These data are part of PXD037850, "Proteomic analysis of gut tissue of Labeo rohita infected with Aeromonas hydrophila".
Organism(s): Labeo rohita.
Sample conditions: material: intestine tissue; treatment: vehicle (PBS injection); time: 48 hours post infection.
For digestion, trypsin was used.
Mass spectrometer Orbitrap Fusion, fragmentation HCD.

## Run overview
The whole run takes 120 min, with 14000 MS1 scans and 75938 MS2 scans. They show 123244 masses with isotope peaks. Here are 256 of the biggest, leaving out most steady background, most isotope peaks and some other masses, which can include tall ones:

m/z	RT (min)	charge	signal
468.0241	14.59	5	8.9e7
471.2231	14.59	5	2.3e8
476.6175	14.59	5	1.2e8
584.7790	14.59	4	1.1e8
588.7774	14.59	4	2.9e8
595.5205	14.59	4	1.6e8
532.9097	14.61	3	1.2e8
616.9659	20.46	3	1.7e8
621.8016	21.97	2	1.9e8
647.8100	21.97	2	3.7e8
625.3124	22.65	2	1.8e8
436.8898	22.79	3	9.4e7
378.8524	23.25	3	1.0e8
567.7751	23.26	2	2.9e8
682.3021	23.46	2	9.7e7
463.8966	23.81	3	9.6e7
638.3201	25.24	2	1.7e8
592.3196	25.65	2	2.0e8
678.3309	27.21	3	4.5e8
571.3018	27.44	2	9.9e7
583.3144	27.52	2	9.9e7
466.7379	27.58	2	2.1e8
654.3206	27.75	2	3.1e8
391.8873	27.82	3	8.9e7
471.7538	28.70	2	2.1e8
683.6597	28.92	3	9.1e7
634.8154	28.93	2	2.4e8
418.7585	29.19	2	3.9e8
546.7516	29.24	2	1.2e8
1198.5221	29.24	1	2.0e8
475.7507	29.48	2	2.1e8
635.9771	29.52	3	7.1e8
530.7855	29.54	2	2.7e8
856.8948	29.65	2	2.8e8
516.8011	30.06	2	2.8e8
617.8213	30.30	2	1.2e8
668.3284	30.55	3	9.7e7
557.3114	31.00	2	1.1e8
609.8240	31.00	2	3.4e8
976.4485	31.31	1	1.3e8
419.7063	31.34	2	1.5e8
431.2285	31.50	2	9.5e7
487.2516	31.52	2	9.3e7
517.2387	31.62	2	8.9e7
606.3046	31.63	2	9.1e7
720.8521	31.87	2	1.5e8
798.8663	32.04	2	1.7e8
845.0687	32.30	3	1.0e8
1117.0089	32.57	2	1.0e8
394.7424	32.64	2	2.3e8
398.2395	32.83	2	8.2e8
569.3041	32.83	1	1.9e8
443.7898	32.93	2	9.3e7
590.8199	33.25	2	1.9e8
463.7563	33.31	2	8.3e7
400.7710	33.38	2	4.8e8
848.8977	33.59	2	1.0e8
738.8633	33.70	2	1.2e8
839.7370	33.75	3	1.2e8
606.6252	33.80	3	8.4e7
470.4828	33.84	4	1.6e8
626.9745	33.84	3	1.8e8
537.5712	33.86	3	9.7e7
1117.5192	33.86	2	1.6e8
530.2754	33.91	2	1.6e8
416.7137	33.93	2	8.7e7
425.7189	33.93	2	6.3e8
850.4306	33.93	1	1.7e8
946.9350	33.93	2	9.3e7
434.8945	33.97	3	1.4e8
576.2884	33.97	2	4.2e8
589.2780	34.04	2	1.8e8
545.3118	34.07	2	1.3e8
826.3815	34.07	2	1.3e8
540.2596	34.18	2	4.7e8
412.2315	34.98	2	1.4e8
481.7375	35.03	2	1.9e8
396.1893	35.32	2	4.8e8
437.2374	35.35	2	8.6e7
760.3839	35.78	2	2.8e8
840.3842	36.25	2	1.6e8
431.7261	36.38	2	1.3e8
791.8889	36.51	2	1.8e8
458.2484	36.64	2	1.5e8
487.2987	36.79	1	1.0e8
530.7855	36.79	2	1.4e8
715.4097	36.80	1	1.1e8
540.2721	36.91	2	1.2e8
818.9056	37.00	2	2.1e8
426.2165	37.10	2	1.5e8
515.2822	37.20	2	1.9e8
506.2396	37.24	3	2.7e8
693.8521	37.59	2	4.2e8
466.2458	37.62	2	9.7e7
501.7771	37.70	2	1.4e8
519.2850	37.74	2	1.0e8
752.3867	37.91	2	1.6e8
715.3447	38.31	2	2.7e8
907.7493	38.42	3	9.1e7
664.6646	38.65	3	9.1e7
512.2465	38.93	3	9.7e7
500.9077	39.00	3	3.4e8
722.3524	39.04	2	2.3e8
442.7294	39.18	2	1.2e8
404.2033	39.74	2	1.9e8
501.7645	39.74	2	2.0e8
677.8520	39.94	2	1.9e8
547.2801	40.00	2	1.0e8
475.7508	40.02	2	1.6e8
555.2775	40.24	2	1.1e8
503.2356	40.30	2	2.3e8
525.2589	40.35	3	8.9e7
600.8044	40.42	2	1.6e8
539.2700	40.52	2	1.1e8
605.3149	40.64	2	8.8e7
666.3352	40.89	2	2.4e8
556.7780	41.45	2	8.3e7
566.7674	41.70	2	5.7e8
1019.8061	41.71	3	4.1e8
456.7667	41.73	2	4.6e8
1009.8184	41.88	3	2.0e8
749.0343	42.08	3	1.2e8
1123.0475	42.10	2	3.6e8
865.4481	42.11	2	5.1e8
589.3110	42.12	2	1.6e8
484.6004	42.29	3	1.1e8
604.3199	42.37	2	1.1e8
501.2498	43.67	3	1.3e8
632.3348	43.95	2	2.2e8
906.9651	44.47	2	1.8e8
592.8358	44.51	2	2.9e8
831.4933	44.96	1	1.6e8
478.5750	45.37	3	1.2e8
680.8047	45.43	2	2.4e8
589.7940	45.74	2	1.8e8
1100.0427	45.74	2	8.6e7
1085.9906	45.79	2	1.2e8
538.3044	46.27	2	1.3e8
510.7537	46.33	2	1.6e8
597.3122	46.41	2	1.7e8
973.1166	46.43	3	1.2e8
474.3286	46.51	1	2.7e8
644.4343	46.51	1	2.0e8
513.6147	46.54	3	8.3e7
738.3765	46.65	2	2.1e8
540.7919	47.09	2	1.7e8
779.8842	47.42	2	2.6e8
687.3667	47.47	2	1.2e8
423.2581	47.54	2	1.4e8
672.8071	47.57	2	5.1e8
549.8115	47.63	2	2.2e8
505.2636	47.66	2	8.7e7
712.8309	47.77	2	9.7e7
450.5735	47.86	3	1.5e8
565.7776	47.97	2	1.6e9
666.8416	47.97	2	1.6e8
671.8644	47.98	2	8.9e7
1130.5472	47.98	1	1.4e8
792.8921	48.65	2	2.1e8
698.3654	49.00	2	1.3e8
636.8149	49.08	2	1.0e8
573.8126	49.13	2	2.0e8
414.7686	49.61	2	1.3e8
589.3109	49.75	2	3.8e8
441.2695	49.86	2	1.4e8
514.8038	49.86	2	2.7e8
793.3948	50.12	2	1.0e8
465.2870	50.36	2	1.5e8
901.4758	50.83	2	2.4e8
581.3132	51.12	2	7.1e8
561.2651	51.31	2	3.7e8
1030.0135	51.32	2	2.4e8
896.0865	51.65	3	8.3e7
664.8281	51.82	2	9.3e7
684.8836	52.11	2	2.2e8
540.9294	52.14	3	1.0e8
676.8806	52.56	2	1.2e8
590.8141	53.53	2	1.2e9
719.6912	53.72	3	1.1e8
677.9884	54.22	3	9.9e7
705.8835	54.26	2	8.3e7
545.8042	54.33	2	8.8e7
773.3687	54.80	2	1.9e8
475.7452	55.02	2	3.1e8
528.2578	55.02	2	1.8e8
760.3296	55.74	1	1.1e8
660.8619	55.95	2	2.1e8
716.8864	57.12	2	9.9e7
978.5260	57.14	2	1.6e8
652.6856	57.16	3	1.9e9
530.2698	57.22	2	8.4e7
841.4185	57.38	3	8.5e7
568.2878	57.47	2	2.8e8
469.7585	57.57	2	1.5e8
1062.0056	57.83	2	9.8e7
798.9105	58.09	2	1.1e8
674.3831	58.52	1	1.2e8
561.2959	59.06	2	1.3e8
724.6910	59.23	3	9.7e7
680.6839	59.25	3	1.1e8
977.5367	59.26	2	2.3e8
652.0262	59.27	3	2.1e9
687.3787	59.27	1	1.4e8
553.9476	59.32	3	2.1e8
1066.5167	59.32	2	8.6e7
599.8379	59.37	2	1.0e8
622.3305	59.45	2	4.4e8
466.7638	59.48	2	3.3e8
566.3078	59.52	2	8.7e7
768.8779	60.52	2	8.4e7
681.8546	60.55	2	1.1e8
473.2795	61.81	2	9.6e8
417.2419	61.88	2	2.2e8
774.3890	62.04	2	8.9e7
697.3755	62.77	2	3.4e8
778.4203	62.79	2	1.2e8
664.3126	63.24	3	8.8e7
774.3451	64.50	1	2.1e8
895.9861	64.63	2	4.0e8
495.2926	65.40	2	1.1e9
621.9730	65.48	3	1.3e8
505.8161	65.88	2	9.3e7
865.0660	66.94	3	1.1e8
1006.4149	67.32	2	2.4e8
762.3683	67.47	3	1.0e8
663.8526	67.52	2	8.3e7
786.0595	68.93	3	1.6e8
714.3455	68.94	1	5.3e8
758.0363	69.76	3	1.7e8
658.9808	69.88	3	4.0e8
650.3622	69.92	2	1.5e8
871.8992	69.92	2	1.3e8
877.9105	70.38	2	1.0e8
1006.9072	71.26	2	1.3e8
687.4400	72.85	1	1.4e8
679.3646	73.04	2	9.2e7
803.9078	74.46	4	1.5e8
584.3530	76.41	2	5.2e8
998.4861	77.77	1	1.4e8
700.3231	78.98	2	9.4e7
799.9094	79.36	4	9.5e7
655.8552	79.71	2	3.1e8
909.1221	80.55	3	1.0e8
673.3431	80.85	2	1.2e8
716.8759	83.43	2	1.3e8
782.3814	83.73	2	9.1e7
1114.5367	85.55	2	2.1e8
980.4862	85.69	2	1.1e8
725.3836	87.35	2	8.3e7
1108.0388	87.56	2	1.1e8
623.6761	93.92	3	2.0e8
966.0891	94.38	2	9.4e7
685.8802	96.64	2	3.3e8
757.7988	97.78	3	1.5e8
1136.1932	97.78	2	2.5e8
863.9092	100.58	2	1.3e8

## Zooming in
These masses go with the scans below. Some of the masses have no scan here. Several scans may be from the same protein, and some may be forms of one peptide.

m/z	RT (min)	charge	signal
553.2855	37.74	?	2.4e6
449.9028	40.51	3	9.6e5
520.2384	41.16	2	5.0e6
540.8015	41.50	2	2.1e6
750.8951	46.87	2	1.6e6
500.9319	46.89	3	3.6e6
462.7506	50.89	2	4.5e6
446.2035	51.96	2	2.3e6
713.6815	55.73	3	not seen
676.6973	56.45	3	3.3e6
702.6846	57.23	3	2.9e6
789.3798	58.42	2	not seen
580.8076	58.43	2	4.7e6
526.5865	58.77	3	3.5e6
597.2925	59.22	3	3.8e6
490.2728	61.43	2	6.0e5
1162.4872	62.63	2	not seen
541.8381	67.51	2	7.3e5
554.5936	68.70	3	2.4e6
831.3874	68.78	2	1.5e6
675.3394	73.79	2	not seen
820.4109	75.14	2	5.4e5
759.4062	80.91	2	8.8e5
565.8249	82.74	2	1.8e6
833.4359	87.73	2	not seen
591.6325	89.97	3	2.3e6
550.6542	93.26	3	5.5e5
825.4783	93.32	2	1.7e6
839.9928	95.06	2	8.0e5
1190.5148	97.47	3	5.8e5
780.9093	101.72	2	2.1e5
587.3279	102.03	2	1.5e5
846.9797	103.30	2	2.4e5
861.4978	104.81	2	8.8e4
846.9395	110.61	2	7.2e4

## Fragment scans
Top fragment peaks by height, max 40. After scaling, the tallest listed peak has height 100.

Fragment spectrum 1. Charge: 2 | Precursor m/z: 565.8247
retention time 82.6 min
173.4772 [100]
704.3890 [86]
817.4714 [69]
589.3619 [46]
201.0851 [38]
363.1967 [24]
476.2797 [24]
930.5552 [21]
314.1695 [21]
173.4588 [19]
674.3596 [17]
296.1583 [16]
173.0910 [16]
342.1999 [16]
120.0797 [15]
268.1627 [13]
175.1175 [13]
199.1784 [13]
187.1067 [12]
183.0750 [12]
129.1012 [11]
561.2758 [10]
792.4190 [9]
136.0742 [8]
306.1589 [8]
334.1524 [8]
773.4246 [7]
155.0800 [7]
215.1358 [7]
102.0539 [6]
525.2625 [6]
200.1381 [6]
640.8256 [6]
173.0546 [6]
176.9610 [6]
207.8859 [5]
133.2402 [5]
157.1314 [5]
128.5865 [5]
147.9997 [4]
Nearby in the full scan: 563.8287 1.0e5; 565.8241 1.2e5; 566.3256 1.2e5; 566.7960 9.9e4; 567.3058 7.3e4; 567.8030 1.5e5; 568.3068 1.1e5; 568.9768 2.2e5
Candidate: EAILDLITSR (99%)
Assigned peaks:
mz,ion
704.39,y6
817.47,y7
589.36,y5
201.09,b2
363.20,y3
476.28,y4
930.56,y8
314.17,b3
296.16,b3-H2O
173.09,a2
342.20,int. ILD
175.12,y1
183.08,b2-H2O
215.14,int. IT
102.05,a1

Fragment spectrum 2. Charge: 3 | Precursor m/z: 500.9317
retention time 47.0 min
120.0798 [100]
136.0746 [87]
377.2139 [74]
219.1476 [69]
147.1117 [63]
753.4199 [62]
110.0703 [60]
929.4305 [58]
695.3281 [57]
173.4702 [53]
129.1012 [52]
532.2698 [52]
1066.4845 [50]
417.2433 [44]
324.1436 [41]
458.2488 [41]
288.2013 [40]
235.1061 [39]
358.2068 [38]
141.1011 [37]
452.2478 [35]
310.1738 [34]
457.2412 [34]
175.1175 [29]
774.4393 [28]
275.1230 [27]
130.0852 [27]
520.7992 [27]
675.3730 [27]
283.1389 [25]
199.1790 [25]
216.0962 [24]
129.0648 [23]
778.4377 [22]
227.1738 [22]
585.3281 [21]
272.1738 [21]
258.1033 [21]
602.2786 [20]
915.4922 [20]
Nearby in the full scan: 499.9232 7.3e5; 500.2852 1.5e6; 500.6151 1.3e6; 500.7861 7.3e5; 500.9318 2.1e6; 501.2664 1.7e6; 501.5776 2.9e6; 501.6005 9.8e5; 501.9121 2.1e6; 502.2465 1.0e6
Candidate: TNEQIHNLVAAYK (99%)
Assigned peaks:
mz,ion
136.07,imm Y
147.11,y1
110.07,imm H
129.10,y1-H2O
458.25,y8++
452.25,y4
310.17,y2
130.09,y1-NH3
216.10,b2
778.44,y7
915.49,y8

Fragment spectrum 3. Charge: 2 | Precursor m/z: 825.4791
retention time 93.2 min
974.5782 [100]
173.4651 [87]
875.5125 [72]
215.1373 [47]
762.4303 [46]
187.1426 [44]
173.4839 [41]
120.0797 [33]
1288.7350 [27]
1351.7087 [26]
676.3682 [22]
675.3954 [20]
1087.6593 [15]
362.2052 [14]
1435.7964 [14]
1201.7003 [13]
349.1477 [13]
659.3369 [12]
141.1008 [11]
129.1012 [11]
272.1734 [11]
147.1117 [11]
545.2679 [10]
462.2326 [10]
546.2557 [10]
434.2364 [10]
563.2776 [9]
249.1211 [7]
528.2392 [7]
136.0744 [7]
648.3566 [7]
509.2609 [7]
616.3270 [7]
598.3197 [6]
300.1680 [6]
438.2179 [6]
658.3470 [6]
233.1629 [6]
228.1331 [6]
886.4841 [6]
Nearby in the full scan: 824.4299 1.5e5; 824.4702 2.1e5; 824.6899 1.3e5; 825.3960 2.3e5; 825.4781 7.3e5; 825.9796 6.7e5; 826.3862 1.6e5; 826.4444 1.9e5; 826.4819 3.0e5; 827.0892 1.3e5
Candidate: TLFSNIVLSGGSTLLK (99%)
Assigned peaks:
mz,ion
974.58,y10
875.51,y9
215.14,b2
762.43,y8
187.14,a2
120.08,imm F
1288.74,y13
676.37,b6
675.40,y7
1087.66,y11
362.21,b3
1435.80,y14
1201.70,y12
349.15,int. FSN
659.34,b6-NH3
129.10,y1-H2O
147.11,y1
545.27,b5-H2O
462.23,int. LFSN
546.26,b5-NH3
563.28,b5
658.35,b6-H2O
228.13,int. NI

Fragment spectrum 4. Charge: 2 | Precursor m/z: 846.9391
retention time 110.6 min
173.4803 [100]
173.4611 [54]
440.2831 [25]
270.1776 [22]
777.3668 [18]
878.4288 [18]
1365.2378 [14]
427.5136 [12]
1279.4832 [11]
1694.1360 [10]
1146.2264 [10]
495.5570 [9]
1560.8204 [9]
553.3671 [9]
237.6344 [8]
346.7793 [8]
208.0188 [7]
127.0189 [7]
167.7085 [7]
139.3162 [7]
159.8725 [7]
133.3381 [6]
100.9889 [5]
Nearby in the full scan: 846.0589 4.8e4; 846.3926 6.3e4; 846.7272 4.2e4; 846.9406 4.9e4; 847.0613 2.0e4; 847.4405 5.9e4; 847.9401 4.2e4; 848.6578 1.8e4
Candidate: [Carbamyl]-LILGLMMTPAEFDAK (40%)
Assigned peaks:
mz,ion
440.28,b4
270.18,b2
777.37,y7
878.43,y8
553.37,b5

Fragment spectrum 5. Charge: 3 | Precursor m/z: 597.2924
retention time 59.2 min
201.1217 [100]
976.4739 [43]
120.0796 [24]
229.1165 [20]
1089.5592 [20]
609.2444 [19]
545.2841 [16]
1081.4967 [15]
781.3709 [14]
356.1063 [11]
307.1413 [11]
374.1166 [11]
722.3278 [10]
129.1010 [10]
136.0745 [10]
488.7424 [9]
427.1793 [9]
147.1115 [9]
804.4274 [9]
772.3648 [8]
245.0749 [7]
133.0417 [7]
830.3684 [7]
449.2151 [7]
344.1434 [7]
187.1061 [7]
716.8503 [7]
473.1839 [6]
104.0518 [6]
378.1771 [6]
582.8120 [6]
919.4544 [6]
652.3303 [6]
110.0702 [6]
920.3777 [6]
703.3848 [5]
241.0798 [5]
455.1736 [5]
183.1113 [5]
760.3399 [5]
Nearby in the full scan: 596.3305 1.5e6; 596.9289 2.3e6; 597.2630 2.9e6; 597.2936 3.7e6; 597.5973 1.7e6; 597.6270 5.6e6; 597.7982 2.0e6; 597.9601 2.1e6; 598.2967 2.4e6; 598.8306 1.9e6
Candidate: DLEEDVIGDTSGHFKK (99%)
Assigned peaks:
mz,ion
201.12,a2
976.47,y9
120.08,imm F
229.12,b2
1089.56,y10
545.28,y10++
781.37,y14++
356.11,int. EED-H2O
374.12,int. EED
129.10,y1-H2O
488.74,y9++
147.11,y1
804.43,y7
772.36,y14-H2O++
245.07,int. ED
344.14,int. EDV
716.85,y13++
473.18,int. EEDV
919.45,y8
652.33,y12++
110.07,imm H
703.38,y6
Probable co-eluting peptide: MTYHVQC[Carbamidomethyl]FLC[Carbamidomethyl]AAC[Carbamidomethyl]K, 3+, precursor 596.93. Ions: y2 307.14, y3 378.18, y4 449.22, y5 609.24, y6 722.33, b6 760.34

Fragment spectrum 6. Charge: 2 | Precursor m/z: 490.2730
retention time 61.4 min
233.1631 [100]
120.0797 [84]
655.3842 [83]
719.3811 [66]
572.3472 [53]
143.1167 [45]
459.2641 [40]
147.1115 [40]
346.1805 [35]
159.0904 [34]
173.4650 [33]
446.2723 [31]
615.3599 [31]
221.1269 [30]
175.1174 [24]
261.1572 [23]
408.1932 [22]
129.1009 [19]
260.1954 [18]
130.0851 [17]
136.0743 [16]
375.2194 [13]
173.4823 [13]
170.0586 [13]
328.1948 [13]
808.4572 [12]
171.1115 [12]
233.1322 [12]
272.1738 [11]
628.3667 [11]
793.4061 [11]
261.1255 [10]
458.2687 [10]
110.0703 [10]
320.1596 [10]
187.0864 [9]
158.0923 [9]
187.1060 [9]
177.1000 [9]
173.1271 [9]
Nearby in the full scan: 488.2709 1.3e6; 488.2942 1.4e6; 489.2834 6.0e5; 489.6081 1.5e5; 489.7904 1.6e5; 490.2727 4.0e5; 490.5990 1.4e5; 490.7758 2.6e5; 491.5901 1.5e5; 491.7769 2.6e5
Candidate: FIM[Oxidation]LLGNR (99%)
Assigned peaks:
mz,ion
233.16,a2
120.08,imm F
655.38,y6-CH4SO
719.38,y6
572.35,y5
143.12,int. LG-CO
459.26,y4
346.18,y3
175.12,y1
261.16,b2
408.19,b3
171.11,int. LG
233.13,int. IM[Oxidation]-CO
261.13,int. IM[Oxidation]
458.27,parent-CH4SO++
158.09,y1-NH3

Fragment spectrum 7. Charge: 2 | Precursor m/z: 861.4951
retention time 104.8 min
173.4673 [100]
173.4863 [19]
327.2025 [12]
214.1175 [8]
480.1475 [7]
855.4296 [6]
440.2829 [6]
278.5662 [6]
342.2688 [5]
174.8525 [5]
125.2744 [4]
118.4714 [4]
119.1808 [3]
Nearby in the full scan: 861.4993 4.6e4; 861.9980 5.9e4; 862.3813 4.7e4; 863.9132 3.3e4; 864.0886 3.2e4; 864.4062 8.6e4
Candidate: [Carbamyl]-GIIIQSVLPFYVTTK (40%)
Assigned peaks:
mz,ion
327.20,b3
214.12,b2
440.28,b4

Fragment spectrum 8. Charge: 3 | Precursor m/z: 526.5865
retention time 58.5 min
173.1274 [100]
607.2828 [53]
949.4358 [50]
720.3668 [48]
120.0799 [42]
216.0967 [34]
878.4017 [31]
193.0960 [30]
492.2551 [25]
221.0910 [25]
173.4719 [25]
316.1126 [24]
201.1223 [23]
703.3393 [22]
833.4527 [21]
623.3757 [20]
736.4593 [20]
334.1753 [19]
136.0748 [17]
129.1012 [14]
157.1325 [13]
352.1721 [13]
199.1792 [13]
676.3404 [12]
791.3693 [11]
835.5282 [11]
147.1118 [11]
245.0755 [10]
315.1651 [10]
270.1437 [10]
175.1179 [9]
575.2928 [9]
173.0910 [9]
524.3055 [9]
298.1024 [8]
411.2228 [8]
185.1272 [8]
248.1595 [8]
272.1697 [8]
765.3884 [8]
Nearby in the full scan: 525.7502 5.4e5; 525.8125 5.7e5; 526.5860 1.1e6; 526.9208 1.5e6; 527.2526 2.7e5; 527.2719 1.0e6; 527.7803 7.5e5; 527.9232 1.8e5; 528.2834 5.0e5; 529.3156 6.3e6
Candidate: SLEDAIASDTSGHFK (99%)
Assigned peaks:
mz,ion
173.13,a2
949.44,y9
120.08,imm F
878.40,y8
316.11,int. EDA
201.12,b2
129.10,y1-H2O
676.34,y6
791.37,y7
147.11,y1
575.29,y5
298.10,int. EDA-H2O
Probable co-eluting peptide: TNVLVLYTK, 2+, precursor 525.81. Ions: b2 216.10, y2 248.16, b3 315.17, y3 411.22, y4 524.31, y5 623.38, y6 736.46, y7 835.53

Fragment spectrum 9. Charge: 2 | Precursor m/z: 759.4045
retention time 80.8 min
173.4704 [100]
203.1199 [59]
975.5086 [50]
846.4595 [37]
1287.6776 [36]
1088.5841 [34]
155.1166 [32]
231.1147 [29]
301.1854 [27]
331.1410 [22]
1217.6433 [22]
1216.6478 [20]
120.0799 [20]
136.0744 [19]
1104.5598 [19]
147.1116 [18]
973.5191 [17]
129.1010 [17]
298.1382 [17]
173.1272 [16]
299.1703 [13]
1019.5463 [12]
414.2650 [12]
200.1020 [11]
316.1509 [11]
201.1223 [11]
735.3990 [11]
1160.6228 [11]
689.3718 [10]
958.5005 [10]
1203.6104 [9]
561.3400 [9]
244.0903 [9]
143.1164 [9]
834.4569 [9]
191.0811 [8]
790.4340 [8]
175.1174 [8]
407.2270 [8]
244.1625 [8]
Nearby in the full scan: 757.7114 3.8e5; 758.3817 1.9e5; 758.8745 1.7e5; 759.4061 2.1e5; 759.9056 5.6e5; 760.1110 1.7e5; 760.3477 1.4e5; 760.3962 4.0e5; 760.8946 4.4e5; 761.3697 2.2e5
Candidate: VMAGALEGDLFIGPK (99%)
Assigned peaks:
mz,ion
203.12,a2
975.51,y9
846.46,y8
1287.68,y13
1088.58,y10
231.11,b2
301.19,y3
331.14,int. MAGA
1217.64,b12
1216.65,y12
120.08,imm F
1104.56,b11
147.11,y1
129.10,y1-H2O
414.27,y4
200.10,int. AGA
958.50,y9-NH3
561.34,y5
244.16,y2

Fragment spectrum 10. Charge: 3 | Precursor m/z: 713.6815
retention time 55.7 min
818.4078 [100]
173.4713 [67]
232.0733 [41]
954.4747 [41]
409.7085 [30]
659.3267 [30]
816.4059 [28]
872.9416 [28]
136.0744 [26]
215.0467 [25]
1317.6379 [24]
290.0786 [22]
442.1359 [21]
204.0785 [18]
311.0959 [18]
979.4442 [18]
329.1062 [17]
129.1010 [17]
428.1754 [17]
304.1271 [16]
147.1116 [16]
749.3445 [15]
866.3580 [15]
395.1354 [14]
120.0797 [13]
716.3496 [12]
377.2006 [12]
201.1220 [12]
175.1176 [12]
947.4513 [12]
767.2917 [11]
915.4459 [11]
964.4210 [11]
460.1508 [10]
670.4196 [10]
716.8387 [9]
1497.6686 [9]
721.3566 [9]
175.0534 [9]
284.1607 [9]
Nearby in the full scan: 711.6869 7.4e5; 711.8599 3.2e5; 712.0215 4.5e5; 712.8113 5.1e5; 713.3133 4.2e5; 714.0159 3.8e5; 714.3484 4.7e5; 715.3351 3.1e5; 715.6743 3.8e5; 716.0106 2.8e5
Candidate: AC[Carbamidomethyl]YLSLNPQKDETLETEK (90%)
Assigned peaks:
mz,ion
232.07,b2
954.47,y16++
659.33,y11++
816.41,y14++
872.94,y15++
136.07,imm Y
1317.64,y11
204.08,a2
129.10,y1-H2O
147.11,y1
395.14,b3
716.35,y12++
377.20,y3

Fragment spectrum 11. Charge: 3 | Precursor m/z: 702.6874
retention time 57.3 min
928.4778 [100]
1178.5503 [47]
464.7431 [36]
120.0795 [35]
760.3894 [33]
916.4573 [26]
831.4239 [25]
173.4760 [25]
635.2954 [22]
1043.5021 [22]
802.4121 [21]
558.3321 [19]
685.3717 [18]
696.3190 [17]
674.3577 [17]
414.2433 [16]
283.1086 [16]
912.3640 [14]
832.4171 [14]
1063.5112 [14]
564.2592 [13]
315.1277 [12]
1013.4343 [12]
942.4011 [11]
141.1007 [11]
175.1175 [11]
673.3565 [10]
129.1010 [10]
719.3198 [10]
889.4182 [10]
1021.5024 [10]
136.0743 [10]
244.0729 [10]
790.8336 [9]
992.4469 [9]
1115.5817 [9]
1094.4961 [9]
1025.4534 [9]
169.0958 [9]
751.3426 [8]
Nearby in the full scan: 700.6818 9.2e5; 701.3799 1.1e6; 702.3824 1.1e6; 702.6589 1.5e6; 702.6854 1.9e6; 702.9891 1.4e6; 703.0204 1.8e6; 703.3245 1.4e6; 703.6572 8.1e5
Candidate: GTVRPYQNFDPASDAQALR (99%)
Assigned peaks:
mz,ion
928.48,y9
1178.55,b10
464.74,y9++
120.08,imm F
760.39,y7
916.46,b8
831.42,y8
1043.50,y10
802.41,b7
558.33,y5
674.36,b6
414.24,b4
315.13,int. DAQ
141.10,int. PA-CO
175.12,y1
673.36,y6
136.07,imm Y
169.10,int. PA

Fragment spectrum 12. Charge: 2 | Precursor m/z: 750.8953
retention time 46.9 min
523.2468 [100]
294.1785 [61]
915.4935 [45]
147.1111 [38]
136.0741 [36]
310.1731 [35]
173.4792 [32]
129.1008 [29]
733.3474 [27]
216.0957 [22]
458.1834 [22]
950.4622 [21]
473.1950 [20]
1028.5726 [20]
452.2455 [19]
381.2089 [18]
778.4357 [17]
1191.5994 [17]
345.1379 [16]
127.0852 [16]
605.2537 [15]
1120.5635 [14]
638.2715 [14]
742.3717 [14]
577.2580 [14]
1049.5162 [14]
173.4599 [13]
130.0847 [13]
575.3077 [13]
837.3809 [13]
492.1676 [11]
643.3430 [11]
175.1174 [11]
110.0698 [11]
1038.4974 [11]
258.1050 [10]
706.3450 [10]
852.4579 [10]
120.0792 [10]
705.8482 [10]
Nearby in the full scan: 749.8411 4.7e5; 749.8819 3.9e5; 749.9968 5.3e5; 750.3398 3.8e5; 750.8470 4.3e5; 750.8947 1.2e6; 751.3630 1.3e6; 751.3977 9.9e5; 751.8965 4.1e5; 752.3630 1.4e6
Same neutral mass as scan 2, at another charge and at about the same time. The peaks in common include scan 2's b2, y1, y2, y4, y7 and y8.
Candidate: TNEQIHNLVAAYK (99%)
Assigned peaks:
mz,ion
915.49,y8
147.11,y1
136.07,imm Y
310.17,y2
129.10,y1-H2O
216.10,b2
950.46,b8
473.20,b4
1028.57,y9
452.25,y4
381.21,y3
778.44,y7
1191.60,b11
345.14,b3
1120.56,b10
742.37,parent-NH3++
1049.52,b9
130.08,y1-NH3
837.38,b7
643.34,y11++
110.07,imm H
258.11,int. EQ

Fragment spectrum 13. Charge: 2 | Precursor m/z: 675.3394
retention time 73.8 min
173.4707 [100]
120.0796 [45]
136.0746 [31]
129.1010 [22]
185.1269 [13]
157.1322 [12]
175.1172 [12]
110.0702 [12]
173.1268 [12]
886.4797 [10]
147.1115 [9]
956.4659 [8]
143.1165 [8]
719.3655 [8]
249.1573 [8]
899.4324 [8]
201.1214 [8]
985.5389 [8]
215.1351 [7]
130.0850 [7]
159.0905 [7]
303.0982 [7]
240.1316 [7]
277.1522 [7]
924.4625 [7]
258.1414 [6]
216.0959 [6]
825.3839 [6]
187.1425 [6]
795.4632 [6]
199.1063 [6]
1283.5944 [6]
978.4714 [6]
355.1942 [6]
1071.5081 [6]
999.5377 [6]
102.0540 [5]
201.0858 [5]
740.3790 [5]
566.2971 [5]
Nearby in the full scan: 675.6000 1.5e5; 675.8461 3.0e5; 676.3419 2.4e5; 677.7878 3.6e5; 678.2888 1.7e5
Candidate: unidentified

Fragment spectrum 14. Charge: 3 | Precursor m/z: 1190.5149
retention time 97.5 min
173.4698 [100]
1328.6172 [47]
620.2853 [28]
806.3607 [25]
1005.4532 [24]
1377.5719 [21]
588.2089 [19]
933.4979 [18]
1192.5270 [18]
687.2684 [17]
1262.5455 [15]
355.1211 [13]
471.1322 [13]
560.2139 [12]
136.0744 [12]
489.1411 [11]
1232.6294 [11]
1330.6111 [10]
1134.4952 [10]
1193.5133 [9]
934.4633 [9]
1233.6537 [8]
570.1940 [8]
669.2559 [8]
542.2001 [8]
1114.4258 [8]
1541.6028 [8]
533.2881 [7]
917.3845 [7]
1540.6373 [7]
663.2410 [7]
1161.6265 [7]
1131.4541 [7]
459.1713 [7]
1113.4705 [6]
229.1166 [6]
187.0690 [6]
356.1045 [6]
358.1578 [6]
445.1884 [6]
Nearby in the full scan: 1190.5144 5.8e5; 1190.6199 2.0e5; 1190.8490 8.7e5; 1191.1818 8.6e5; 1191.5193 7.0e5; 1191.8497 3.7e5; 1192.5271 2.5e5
Candidate: EEDDVVSEDLVEQDAQDLYDAGEAQWGTDEAK (90%)
Assigned peaks:
mz,ion
620.29,y6
806.36,y7
1005.45,y9
1377.57,y13
588.21,b5
1262.55,y12
471.13,b4-H2O
560.21,a5
136.07,imm Y
489.14,b4
1134.50,y10
570.19,b5-H2O
917.38,y8-NH3
1540.64,y14
1131.45,b10
356.10,b3-H2O
358.16,int. EDL
445.19,y4-NH3

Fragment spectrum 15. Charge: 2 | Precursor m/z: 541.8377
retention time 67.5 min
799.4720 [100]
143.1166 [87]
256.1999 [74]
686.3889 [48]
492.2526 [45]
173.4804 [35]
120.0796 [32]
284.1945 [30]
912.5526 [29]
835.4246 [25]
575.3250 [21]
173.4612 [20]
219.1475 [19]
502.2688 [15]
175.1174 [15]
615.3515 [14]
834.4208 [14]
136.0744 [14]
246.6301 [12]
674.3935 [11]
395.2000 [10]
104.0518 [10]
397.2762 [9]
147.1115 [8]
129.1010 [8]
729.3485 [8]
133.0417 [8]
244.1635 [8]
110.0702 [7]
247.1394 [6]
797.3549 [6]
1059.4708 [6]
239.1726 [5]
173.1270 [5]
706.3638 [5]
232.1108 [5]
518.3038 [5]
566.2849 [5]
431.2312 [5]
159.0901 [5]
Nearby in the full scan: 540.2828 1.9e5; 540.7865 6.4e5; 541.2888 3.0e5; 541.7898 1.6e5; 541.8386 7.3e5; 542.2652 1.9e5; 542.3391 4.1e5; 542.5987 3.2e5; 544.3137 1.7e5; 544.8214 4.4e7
Candidate: [Carbamidomethyl]-ILIALAQGAR (85%)
Assigned peaks:
mz,ion
799.47,y8
143.12,a1
256.20,a2
686.39,y7
284.19,b2
912.55,y9
502.27,y5
175.12,y1
615.35,y6
397.28,b3
431.23,y4

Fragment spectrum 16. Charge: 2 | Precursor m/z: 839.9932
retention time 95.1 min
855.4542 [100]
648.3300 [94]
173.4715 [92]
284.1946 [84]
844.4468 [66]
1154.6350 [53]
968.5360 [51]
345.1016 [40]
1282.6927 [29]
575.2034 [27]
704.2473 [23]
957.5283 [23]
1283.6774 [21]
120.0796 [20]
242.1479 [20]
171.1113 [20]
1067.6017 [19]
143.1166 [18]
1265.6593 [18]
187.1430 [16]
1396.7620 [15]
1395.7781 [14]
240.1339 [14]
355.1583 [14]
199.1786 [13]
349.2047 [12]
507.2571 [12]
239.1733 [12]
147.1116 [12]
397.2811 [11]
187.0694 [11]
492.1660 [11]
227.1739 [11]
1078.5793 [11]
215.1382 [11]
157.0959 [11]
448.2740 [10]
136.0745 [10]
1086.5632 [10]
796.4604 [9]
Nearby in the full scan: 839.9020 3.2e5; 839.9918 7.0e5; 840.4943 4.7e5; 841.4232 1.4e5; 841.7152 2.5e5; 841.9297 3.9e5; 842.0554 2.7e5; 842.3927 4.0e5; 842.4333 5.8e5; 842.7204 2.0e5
Candidate: GIIIQSVLPFYVTTK (99%)
Assigned peaks:
mz,ion
855.45,y7
284.19,b3
1154.64,y10
968.54,y8
1282.69,y11
120.08,imm F
242.15,int. IQ
171.11,b2
1067.60,y9
143.12,a2
1265.66,y11-NH3
1395.78,y12
199.18,int. II-CO
349.20,y3
507.26,int. PFYV
147.11,y1
397.28,b4
227.17,int. II
448.27,y4
136.07,imm Y

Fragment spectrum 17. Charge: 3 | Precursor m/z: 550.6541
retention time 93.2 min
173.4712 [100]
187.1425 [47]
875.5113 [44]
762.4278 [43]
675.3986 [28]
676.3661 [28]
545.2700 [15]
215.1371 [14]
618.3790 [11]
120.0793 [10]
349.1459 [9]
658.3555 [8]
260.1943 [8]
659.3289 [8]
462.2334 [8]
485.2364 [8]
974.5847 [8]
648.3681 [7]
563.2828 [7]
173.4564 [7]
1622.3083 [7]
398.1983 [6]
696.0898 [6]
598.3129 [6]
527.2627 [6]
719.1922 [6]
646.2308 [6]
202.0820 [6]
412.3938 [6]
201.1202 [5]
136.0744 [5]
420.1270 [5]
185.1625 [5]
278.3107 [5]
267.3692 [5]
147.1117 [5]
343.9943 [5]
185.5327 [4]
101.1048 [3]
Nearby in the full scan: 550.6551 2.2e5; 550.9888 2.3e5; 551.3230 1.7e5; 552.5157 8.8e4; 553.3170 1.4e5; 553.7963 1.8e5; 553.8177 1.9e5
Same neutral mass as scan 3, at another charge and at about the same time. Shared peaks include scan 3's b2, b5, b6, y1, y7, y8, y9 and y10.
Candidate: TLFSNIVLSGGSTLLK (99%)
Assigned peaks:
mz,ion
187.14,y3++
875.51,y9
762.43,y8
675.40,y7
676.37,b6
545.27,b5-H2O
215.14,b2
618.38,y6
120.08,imm F
349.15,int. FSN
658.36,b6-H2O
260.19,y2
659.33,b6-NH3
462.23,int. LFSN
974.58,y10
648.37,a6
563.28,b5
202.08,int. SN
201.12,int. LS
147.11,y1

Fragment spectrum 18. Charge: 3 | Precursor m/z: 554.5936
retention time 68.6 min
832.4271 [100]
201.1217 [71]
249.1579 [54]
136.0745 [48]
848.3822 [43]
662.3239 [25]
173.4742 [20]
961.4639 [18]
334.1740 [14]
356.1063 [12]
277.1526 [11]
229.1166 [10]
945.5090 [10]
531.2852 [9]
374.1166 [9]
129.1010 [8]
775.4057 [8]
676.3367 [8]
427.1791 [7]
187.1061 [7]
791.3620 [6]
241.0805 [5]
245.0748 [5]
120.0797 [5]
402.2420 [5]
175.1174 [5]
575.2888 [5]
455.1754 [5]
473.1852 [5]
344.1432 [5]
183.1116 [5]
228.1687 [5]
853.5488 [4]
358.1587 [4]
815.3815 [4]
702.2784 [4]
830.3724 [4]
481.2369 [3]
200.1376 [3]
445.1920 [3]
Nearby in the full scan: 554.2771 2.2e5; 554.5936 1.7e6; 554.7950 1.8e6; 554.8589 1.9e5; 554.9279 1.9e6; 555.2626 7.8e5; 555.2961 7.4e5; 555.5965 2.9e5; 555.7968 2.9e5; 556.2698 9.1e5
Compared with scan 5, this peptide measures about 128.10 Da lighter. Shared peaks include that scan's b2. Shifted by that mass: that scan's y6 to 575.29 (y5 here), y7 to 676.34 (y6 here), y8 to 791.36 (y7 here), y9 to 848.38 (y8 here), y10 to 961.46 (y9 here).
Candidate: DLEEDVIGDTSGHFK (99%)
Assigned peaks:
mz,ion
201.12,a2
848.38,y8
961.46,y9
356.11,int. EED-H2O
277.15,y2-NH3
229.12,b2
374.12,int. EED
129.10,y1-H2O
676.34,y6
791.36,y7
120.08,imm F
575.29,y5
473.19,int. EEDV
344.14,int. EDV
358.16,b3
830.37,y8-H2O
481.24,y9++
Probable co-eluting peptide: YLGLMENLR, 2+, precursor 554.80. Ions: y1 175.12, b3 334.17, y3 402.24, y4 531.29, y5 662.32, y6 775.41, y7 832.43, y8 945.51

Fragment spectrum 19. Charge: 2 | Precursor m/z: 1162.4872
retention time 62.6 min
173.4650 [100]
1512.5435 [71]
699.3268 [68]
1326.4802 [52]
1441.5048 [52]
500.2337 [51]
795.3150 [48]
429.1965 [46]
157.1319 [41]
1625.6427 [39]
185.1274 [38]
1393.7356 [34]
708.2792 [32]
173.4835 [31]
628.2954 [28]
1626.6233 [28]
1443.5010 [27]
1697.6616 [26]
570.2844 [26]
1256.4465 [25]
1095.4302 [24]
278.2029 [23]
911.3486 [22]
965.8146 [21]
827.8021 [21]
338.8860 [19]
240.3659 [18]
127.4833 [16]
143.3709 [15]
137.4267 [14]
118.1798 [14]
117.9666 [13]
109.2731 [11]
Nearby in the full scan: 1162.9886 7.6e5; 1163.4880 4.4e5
Candidate: ALEDAQALADAC[Carbamidomethyl]NADSGEMEDK (99%)
Assigned peaks:
mz,ion
1512.54,y14
699.33,b7
1326.48,y12
1441.50,y13
500.23,b5
795.32,y7
429.20,b4
157.13,a2
1625.64,y15
185.13,b2
708.28,y6
628.30,b6
1095.43,y10

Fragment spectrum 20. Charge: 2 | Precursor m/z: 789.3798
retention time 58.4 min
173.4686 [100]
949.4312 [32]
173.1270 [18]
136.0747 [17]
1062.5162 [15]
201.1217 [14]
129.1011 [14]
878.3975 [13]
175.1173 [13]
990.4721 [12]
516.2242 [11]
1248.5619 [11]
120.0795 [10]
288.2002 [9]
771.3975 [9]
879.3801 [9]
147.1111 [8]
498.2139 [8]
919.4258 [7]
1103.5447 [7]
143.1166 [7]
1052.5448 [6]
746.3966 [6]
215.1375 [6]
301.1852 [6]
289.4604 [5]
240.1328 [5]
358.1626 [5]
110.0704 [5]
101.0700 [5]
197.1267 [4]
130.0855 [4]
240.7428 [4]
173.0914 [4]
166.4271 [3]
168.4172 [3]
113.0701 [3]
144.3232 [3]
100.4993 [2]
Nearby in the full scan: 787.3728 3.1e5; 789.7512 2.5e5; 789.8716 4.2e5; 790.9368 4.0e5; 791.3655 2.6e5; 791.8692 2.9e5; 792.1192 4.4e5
The same neutral mass as scan 8, at another charge and at about the same time. Recurring here: that scan's b2, y1, y8 and y9.
Candidate: SLEDAIASDTSGHFK (90%)
Assigned peaks:
mz,ion
949.43,y9
173.13,a2
1062.52,y10
201.12,b2
129.10,y1-H2O
878.40,y8
516.22,b5
1248.56,y12
120.08,imm F
147.11,y1
498.21,b5-H2O
110.07,imm H
130.09,y1-NH3

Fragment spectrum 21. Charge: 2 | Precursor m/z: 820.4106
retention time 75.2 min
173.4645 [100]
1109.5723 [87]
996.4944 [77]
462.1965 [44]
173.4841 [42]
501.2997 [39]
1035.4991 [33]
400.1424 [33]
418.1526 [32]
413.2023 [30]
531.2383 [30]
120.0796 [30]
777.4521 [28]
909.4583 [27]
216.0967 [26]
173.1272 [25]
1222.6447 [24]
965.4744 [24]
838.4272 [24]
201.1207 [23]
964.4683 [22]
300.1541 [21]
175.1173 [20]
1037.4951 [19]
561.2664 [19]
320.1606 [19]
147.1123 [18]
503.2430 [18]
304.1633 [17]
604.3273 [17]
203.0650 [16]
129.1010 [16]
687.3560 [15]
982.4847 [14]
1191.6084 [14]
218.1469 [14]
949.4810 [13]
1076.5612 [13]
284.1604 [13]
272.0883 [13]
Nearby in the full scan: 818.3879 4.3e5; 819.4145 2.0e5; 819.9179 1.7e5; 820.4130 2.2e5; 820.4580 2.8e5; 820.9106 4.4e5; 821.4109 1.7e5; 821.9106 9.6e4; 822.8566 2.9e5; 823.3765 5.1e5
Candidate: DSSQILSASFDQTIK (99%)
Assigned peaks:
mz,ion
1109.57,y10
996.49,y9
400.14,b4-H2O
418.15,b4
531.24,b5
120.08,imm F
909.46,y8
838.43,y7
147.11,y1
503.24,a5
604.33,y5
203.07,b2
129.10,y1-H2O
272.09,b3-H2O

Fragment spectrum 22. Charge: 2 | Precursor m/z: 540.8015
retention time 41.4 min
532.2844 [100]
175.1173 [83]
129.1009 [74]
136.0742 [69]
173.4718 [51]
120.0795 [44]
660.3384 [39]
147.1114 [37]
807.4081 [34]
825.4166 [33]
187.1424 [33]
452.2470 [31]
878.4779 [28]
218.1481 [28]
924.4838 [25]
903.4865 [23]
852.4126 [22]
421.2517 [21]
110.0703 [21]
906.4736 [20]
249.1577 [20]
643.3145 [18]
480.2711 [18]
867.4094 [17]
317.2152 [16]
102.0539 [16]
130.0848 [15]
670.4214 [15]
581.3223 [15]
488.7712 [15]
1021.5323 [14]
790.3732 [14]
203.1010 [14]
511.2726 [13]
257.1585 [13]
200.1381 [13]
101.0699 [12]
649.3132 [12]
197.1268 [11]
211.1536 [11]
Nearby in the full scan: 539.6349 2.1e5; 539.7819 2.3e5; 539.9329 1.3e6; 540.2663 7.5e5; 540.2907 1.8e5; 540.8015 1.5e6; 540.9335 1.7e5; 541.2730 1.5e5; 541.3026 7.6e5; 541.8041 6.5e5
Candidate: RVFQEFVR (99%)
Assigned peaks:
mz,ion
532.28,parent-NH3++
175.12,y1
120.08,imm F
660.34,b5
807.41,b6
825.42,y6
878.48,a7
924.48,y7
421.25,y3
906.47,b7
643.31,b5-NH3
102.05,imm E
790.37,b6-NH3
257.16,y2-NH3
101.07,imm Q

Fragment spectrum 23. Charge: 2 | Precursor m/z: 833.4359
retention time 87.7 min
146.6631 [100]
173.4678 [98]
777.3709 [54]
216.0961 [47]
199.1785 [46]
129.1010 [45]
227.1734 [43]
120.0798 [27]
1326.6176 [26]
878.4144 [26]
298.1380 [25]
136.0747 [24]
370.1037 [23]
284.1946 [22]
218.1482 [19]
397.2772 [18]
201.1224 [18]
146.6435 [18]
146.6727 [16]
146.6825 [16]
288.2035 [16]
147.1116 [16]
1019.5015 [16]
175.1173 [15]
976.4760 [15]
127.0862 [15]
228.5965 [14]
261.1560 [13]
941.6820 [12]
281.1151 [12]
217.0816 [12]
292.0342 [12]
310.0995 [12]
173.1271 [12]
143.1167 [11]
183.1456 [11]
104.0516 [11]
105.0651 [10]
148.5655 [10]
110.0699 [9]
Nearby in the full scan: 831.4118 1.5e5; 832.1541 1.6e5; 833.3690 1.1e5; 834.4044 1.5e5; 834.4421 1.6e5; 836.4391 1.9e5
Candidate: LILGLM[Oxidation]MTPAEFDAK (50%) / LILGLMM[Oxidation]TPAEFDAK (40%)
Assigned peaks (first sequence):
mz,ion
777.37,y7
199.18,a2
129.10,y1-H2O
227.17,b2
120.08,imm F
878.41,y8
298.14,int. PAE
284.19,int. ILG
218.15,y2
397.28,b4
201.12,y2-NH3
147.11,y1
104.05,imm M

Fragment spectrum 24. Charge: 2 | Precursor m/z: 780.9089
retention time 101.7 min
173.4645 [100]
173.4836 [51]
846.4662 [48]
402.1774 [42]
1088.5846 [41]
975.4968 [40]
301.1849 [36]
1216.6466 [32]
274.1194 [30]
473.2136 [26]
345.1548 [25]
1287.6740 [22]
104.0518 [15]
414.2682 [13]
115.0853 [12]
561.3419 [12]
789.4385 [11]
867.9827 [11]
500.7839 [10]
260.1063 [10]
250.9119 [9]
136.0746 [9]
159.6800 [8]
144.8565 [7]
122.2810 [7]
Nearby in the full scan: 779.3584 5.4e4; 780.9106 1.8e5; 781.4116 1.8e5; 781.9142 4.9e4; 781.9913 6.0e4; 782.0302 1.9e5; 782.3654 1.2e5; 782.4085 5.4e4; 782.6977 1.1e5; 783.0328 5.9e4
Compared with scan 9, the neutral mass is about 43.01 Da heavier. Recurring here: scan 9's y3, y4, y5, y8, y9, y10, y12 and y13. Moved by the same mass: that scan's b2 to 274.12.
Candidate: [Carbamyl]-VMAGALEGDLFIGPK (85%)
Assigned peaks:
mz,ion
846.47,y8
402.18,b4
1088.58,y10
975.50,y9
301.18,y3
1216.65,y12
274.12,b2
473.21,b5
345.15,b3
1287.67,y13
104.05,imm M
414.27,y4
115.09,a1
561.34,y5
789.44,y7
260.11,int. MAG

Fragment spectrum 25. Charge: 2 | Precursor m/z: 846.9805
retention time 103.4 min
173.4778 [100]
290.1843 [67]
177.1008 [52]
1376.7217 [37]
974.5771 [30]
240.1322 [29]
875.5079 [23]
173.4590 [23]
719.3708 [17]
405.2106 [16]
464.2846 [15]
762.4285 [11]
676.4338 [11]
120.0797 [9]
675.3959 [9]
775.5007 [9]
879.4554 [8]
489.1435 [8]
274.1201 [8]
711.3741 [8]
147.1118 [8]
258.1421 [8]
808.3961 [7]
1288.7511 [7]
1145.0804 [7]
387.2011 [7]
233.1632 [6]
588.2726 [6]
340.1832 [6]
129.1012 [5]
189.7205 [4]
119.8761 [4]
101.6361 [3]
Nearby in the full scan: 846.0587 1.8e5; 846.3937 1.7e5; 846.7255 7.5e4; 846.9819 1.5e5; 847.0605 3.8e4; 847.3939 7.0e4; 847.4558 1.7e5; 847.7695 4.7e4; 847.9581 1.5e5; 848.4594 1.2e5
Candidate: [Carbamyl]-TLFSNIVLSGGSTLLK (40%)
Assigned peaks:
mz,ion
974.58,y10
240.13,b2-H2O
875.51,y9
719.37,b6
405.21,b3
762.43,y8
120.08,imm F
675.40,y7
147.11,y1
258.14,b2
1288.75,y13
387.20,b3-H2O
588.27,b5-H2O
129.10,y1-H2O

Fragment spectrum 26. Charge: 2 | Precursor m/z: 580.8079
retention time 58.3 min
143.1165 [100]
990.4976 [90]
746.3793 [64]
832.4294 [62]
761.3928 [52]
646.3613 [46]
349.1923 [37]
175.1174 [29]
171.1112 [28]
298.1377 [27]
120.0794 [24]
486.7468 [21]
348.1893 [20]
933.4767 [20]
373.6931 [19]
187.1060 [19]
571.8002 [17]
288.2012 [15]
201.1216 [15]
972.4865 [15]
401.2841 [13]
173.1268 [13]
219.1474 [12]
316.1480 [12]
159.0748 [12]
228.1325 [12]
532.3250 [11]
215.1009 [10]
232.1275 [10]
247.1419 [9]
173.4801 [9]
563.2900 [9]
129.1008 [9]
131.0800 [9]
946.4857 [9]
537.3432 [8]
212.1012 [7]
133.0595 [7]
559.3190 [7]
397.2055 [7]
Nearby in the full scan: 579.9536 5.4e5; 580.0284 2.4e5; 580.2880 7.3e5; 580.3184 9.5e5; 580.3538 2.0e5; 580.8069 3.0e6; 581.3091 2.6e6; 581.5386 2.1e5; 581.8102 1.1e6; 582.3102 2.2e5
Candidate: GLGTADNMLIR (99%)
Assigned peaks:
mz,ion
143.12,a2
990.50,y9
832.43,y7
761.39,y6
646.36,y5
175.12,y1
171.11,b2
486.75,y9-H2O++
933.48,y8
571.80,parent-H2O++
288.20,y2
972.49,y9-H2O
401.28,y3
159.07,int. GT
228.13,b3
532.33,y4
131.08,int. GT-CO

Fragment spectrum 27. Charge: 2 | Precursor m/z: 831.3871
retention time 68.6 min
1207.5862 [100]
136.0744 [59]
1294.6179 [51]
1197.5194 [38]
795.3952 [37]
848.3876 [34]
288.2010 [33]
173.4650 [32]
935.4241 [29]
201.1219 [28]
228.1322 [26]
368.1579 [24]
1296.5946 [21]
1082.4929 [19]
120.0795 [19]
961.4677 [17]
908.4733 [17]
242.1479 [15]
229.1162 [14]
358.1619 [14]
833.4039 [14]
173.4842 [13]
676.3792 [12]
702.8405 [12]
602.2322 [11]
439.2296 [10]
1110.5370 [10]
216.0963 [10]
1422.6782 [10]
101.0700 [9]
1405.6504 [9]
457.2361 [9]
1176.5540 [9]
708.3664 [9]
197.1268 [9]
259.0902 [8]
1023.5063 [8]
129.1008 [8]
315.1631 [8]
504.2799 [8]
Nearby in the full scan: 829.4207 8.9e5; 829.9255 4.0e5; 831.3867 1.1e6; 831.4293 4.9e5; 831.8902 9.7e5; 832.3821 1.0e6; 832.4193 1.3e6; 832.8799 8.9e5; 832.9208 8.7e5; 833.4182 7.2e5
The same neutral mass as scan 18, in a different charge state and at about the same time. Recurring here: that scan's b2, b3, y8 and y9.
Candidate: DLEEDVIGDTSGHFK (90%)
Assigned peaks:
mz,ion
848.39,y8
201.12,a2
120.08,imm F
961.47,y9
229.12,b2
358.16,b3
602.23,b5
129.10,y1-H2O
Probable co-eluting peptide: FGYVDFSSEEEVQK, 2+, precursor 832.38. Ions: b3 368.16, y8 935.42, y9 1082.49, y10 1197.52, y11 1296.59

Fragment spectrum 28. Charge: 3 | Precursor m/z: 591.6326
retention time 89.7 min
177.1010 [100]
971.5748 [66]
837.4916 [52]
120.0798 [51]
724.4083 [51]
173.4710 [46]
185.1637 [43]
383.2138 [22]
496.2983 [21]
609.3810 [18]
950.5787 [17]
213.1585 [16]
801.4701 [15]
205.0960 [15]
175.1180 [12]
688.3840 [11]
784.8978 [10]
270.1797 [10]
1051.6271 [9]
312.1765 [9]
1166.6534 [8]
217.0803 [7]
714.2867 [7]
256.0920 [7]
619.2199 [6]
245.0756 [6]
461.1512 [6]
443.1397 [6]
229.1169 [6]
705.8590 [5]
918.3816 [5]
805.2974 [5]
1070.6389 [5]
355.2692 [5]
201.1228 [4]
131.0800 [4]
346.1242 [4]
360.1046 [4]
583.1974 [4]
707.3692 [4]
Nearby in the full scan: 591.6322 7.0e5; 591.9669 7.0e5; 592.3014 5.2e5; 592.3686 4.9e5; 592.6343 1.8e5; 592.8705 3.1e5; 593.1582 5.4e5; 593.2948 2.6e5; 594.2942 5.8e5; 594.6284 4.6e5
Candidate: GFGTDEDTIIDILAHR (99%)
Assigned peaks:
mz,ion
177.10,a2
837.49,y7
120.08,imm F
724.41,y6
383.21,y3
496.30,y4
609.38,y5
950.58,y8
205.10,b2
175.12,y1
784.90,y14++
1051.63,y9
312.18,y2
1166.65,y10
217.08,int. TD
245.08,int. DE
461.15,int. TDED
229.12,int. ID
705.86,y12++
918.38,b9-H2O
805.30,b8-H2O
201.12,int. ID-CO
346.12,int. TDE
360.10,int. DED

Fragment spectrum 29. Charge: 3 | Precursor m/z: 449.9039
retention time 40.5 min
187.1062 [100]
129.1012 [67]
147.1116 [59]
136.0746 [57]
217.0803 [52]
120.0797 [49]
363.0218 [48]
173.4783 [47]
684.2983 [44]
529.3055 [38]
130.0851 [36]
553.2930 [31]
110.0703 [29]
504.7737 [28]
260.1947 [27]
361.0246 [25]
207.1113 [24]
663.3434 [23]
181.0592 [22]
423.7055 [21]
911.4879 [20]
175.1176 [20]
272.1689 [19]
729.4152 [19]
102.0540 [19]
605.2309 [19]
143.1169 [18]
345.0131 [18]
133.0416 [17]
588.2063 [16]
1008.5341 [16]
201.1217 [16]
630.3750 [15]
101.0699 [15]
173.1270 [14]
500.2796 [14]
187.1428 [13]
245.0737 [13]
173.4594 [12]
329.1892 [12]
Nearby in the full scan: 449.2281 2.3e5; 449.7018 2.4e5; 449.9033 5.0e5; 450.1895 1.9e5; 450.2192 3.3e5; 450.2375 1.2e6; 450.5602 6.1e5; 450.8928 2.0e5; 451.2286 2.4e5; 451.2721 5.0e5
Candidate: C[Carbamidomethyl]SNKDIEQIIK (90%)
Assigned peaks:
mz,ion
129.10,y1-H2O
147.11,y1
130.09,y1-NH3
260.19,y2
102.05,imm E
605.23,b5
133.04,a1
588.21,b5-NH3
630.38,y5
101.07,imm Q
187.14,y3++

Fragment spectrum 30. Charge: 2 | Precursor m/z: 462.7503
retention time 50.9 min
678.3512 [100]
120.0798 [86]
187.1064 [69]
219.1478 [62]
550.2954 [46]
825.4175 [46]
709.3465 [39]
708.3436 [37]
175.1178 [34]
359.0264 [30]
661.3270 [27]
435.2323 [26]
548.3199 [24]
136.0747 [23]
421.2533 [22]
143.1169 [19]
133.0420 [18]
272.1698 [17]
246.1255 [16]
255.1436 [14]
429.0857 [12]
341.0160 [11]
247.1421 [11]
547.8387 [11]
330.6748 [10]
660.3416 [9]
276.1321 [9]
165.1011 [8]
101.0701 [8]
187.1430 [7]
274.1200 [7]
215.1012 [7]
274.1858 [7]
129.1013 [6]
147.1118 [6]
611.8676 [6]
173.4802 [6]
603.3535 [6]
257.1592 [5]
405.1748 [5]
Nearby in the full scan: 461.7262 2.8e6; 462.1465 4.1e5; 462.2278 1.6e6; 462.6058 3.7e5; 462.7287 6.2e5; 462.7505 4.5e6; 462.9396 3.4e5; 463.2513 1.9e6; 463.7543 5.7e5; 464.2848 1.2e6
Compared with scan 22, the neutral mass is about 156.10 Da lighter. Recurring here: scan 22's y1, y3 and y6.
Candidate: VFQEFVR (99%)
Assigned peaks:
mz,ion
678.35,y5
120.08,imm F
219.15,a2
550.30,y4
825.42,y6
175.12,y1
661.33,y5-NH3
421.25,y3
247.14,b2
330.67,y5-H2O++
660.34,y5-H2O
276.13,int. FQ
101.07,imm Q
274.19,y2
257.16,y2-NH3
405.17,int. FQE

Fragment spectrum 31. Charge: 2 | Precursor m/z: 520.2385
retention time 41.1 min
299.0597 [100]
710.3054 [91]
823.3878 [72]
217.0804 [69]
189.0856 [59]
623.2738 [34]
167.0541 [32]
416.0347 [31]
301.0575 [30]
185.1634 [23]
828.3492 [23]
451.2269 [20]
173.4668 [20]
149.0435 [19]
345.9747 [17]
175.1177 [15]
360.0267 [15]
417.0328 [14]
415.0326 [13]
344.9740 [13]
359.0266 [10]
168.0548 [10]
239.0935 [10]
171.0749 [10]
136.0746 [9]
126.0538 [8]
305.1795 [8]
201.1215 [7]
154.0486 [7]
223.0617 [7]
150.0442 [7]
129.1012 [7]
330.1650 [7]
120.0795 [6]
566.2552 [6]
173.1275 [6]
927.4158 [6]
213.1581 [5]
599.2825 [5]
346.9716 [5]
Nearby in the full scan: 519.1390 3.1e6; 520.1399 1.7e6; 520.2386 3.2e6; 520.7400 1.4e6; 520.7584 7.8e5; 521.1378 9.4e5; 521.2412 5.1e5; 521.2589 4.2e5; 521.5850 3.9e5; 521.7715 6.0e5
Candidate: SELSGDFER (99%)
Assigned peaks:
mz,ion
710.31,y6
823.39,y7
217.08,b2
189.09,a2
623.27,y5
451.23,y3
175.12,y1
201.12,int. LS
330.17,b3
120.08,imm F
566.26,y4
173.13,int. LS-CO

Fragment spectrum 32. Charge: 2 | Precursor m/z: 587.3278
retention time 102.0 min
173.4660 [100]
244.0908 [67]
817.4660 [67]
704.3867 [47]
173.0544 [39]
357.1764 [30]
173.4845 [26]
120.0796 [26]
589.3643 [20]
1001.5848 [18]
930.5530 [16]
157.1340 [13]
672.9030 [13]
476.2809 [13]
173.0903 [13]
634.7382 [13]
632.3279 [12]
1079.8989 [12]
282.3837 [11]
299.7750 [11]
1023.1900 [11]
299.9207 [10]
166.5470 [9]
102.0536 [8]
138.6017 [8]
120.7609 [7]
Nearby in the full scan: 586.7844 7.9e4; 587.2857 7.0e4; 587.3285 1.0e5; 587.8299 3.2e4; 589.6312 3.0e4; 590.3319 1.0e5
Against scan 1, this peptide measures about 43.01 Da heavier. The peaks in common include that scan's y4, y5, y6, y7 and y8. Moved by the same mass: scan 1's b2 to 244.09, b3 to 357.18.
Candidate: [Carbamyl]-EAILDLITSR (90%)
Assigned peaks:
mz,ion
244.09,b2
817.47,y7
704.39,y6
173.05,b1
357.18,b3
589.36,y5
1001.58,y9
930.55,y8
476.28,y4
102.05,imm E

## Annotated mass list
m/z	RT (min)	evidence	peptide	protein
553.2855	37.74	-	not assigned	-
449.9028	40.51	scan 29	C[Carbamidomethyl]SNKDIEQIIK	Annexin (A0A498LVS6)
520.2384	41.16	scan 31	SELSGDFER	Annexin (A0A498LVS6)
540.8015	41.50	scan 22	RVFQEFVR	Annexin (A0A498LVS6)
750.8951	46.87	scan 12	TNEQIHNLVAAYK	Annexin (A0A498LVS6)
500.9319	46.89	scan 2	TNEQIHNLVAAYK	Annexin (A0A498LVS6)
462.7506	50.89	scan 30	VFQEFVR	Annexin (A0A498LVS6)
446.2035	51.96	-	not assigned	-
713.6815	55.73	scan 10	AC[Carbamidomethyl]YLSLNPQKDETLETEK	Beta-centractin (A0ABQ8MAB1)
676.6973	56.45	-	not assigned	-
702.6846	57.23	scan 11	GTVRPYQNFDPASDAQALR	Annexin (A0A498LVS6)
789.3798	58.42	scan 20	SLEDAIASDTSGHFK	Annexin (A0A498LVS6)
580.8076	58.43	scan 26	GLGTADNMLIR	Annexin (A0A498LVS6)
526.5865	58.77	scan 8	SLEDAIASDTSGHFK	Annexin (A0A498LVS6)
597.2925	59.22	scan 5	DLEEDVIGDTSGHFKK	Annexin (A0A498LVS6)
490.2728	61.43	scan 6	FIM[Oxidation]LLGNR	Annexin (A0A498LVS6)
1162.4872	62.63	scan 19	ALEDAQALADAC[Carbamidomethyl]NADSGEMEDK	Annexin (A0A498LVS6)
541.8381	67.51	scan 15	[Carbamidomethyl]-ILIALAQGAR	Annexin (A0A498LVS6)
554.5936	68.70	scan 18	DLEEDVIGDTSGHFK	Annexin (A0A498LVS6)
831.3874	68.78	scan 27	DLEEDVIGDTSGHFK	Annexin (A0A498LVS6)
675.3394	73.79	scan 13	not assigned	-
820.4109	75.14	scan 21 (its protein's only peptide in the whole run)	DSSQILSASFDQTIK	WD40 repeat-containing protein SMU1 (A0A498NB73) (rests on one peptide)
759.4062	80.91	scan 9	VMAGALEGDLFIGPK	Beta-centractin (A0ABQ8MAB1)
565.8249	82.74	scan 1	EAILDLITSR	Annexin (A0A498LVS6)
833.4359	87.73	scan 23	LILGLM[Oxidation]MTPAEFDAK (site uncertain)	Annexin (A0A498LVS6)
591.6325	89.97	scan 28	GFGTDEDTIIDILAHR	Annexin (A0A498LVS6)
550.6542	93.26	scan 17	TLFSNIVLSGGSTLLK	Beta-centractin (A0ABQ8MAB1)
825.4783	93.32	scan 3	TLFSNIVLSGGSTLLK	Beta-centractin (A0ABQ8MAB1)
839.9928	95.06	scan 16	GIIIQSVLPFYVTTK	Very-long-chain 3-oxoacyl-reductase-B-like protein (A0A498MW42)
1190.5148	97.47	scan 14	EEDDVVSEDLVEQDAQDLYDAGEAQWGTDEAK	Annexin (A0A498LVS6)
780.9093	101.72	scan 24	[Carbamyl]-VMAGALEGDLFIGPK	Beta-centractin (A0ABQ8MAB1)
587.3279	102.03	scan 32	[Carbamyl]-EAILDLITSR	Annexin (A0A498LVS6)
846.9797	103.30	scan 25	[Carbamyl]-TLFSNIVLSGGSTLLK (only a guess)	Beta-centractin (A0ABQ8MAB1), if the peptide is right
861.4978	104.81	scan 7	[Carbamyl]-GIIIQSVLPFYVTTK (only a guess)	Very-long-chain 3-oxoacyl-reductase-B-like protein (A0A498MW42), if the peptide is right
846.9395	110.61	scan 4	[Carbamyl]-LILGLMMTPAEFDAK (only a guess)	Annexin (A0A498LVS6), if the peptide is right

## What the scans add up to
- Scans 1, 2, 5, 6, 8, 11, 12, 14, 15, 18, 19, 20, 22, 23, 26, 27, 28, 29, 30, 31 and 32: 17 peptides of Annexin (ROHU_029528, A0A498LVS6). These scans cover residues 93-102, 175-187, 193-208, 219-258, 284-292, 318-328, 361-379, 384-399, 434-448, 490-504, 506-515, 525-546 and 561-579 of its 673 residues. Scan 4 may belong here too.
- Scans 3, 9, 10, 17 and 24: 3 peptides of Beta-centractin (H4Q32_022043, A0ABQ8MAB1). These scans cover residues 46-60, 220-237 and 292-307 of its 514 residues. Scan 25 may belong here too.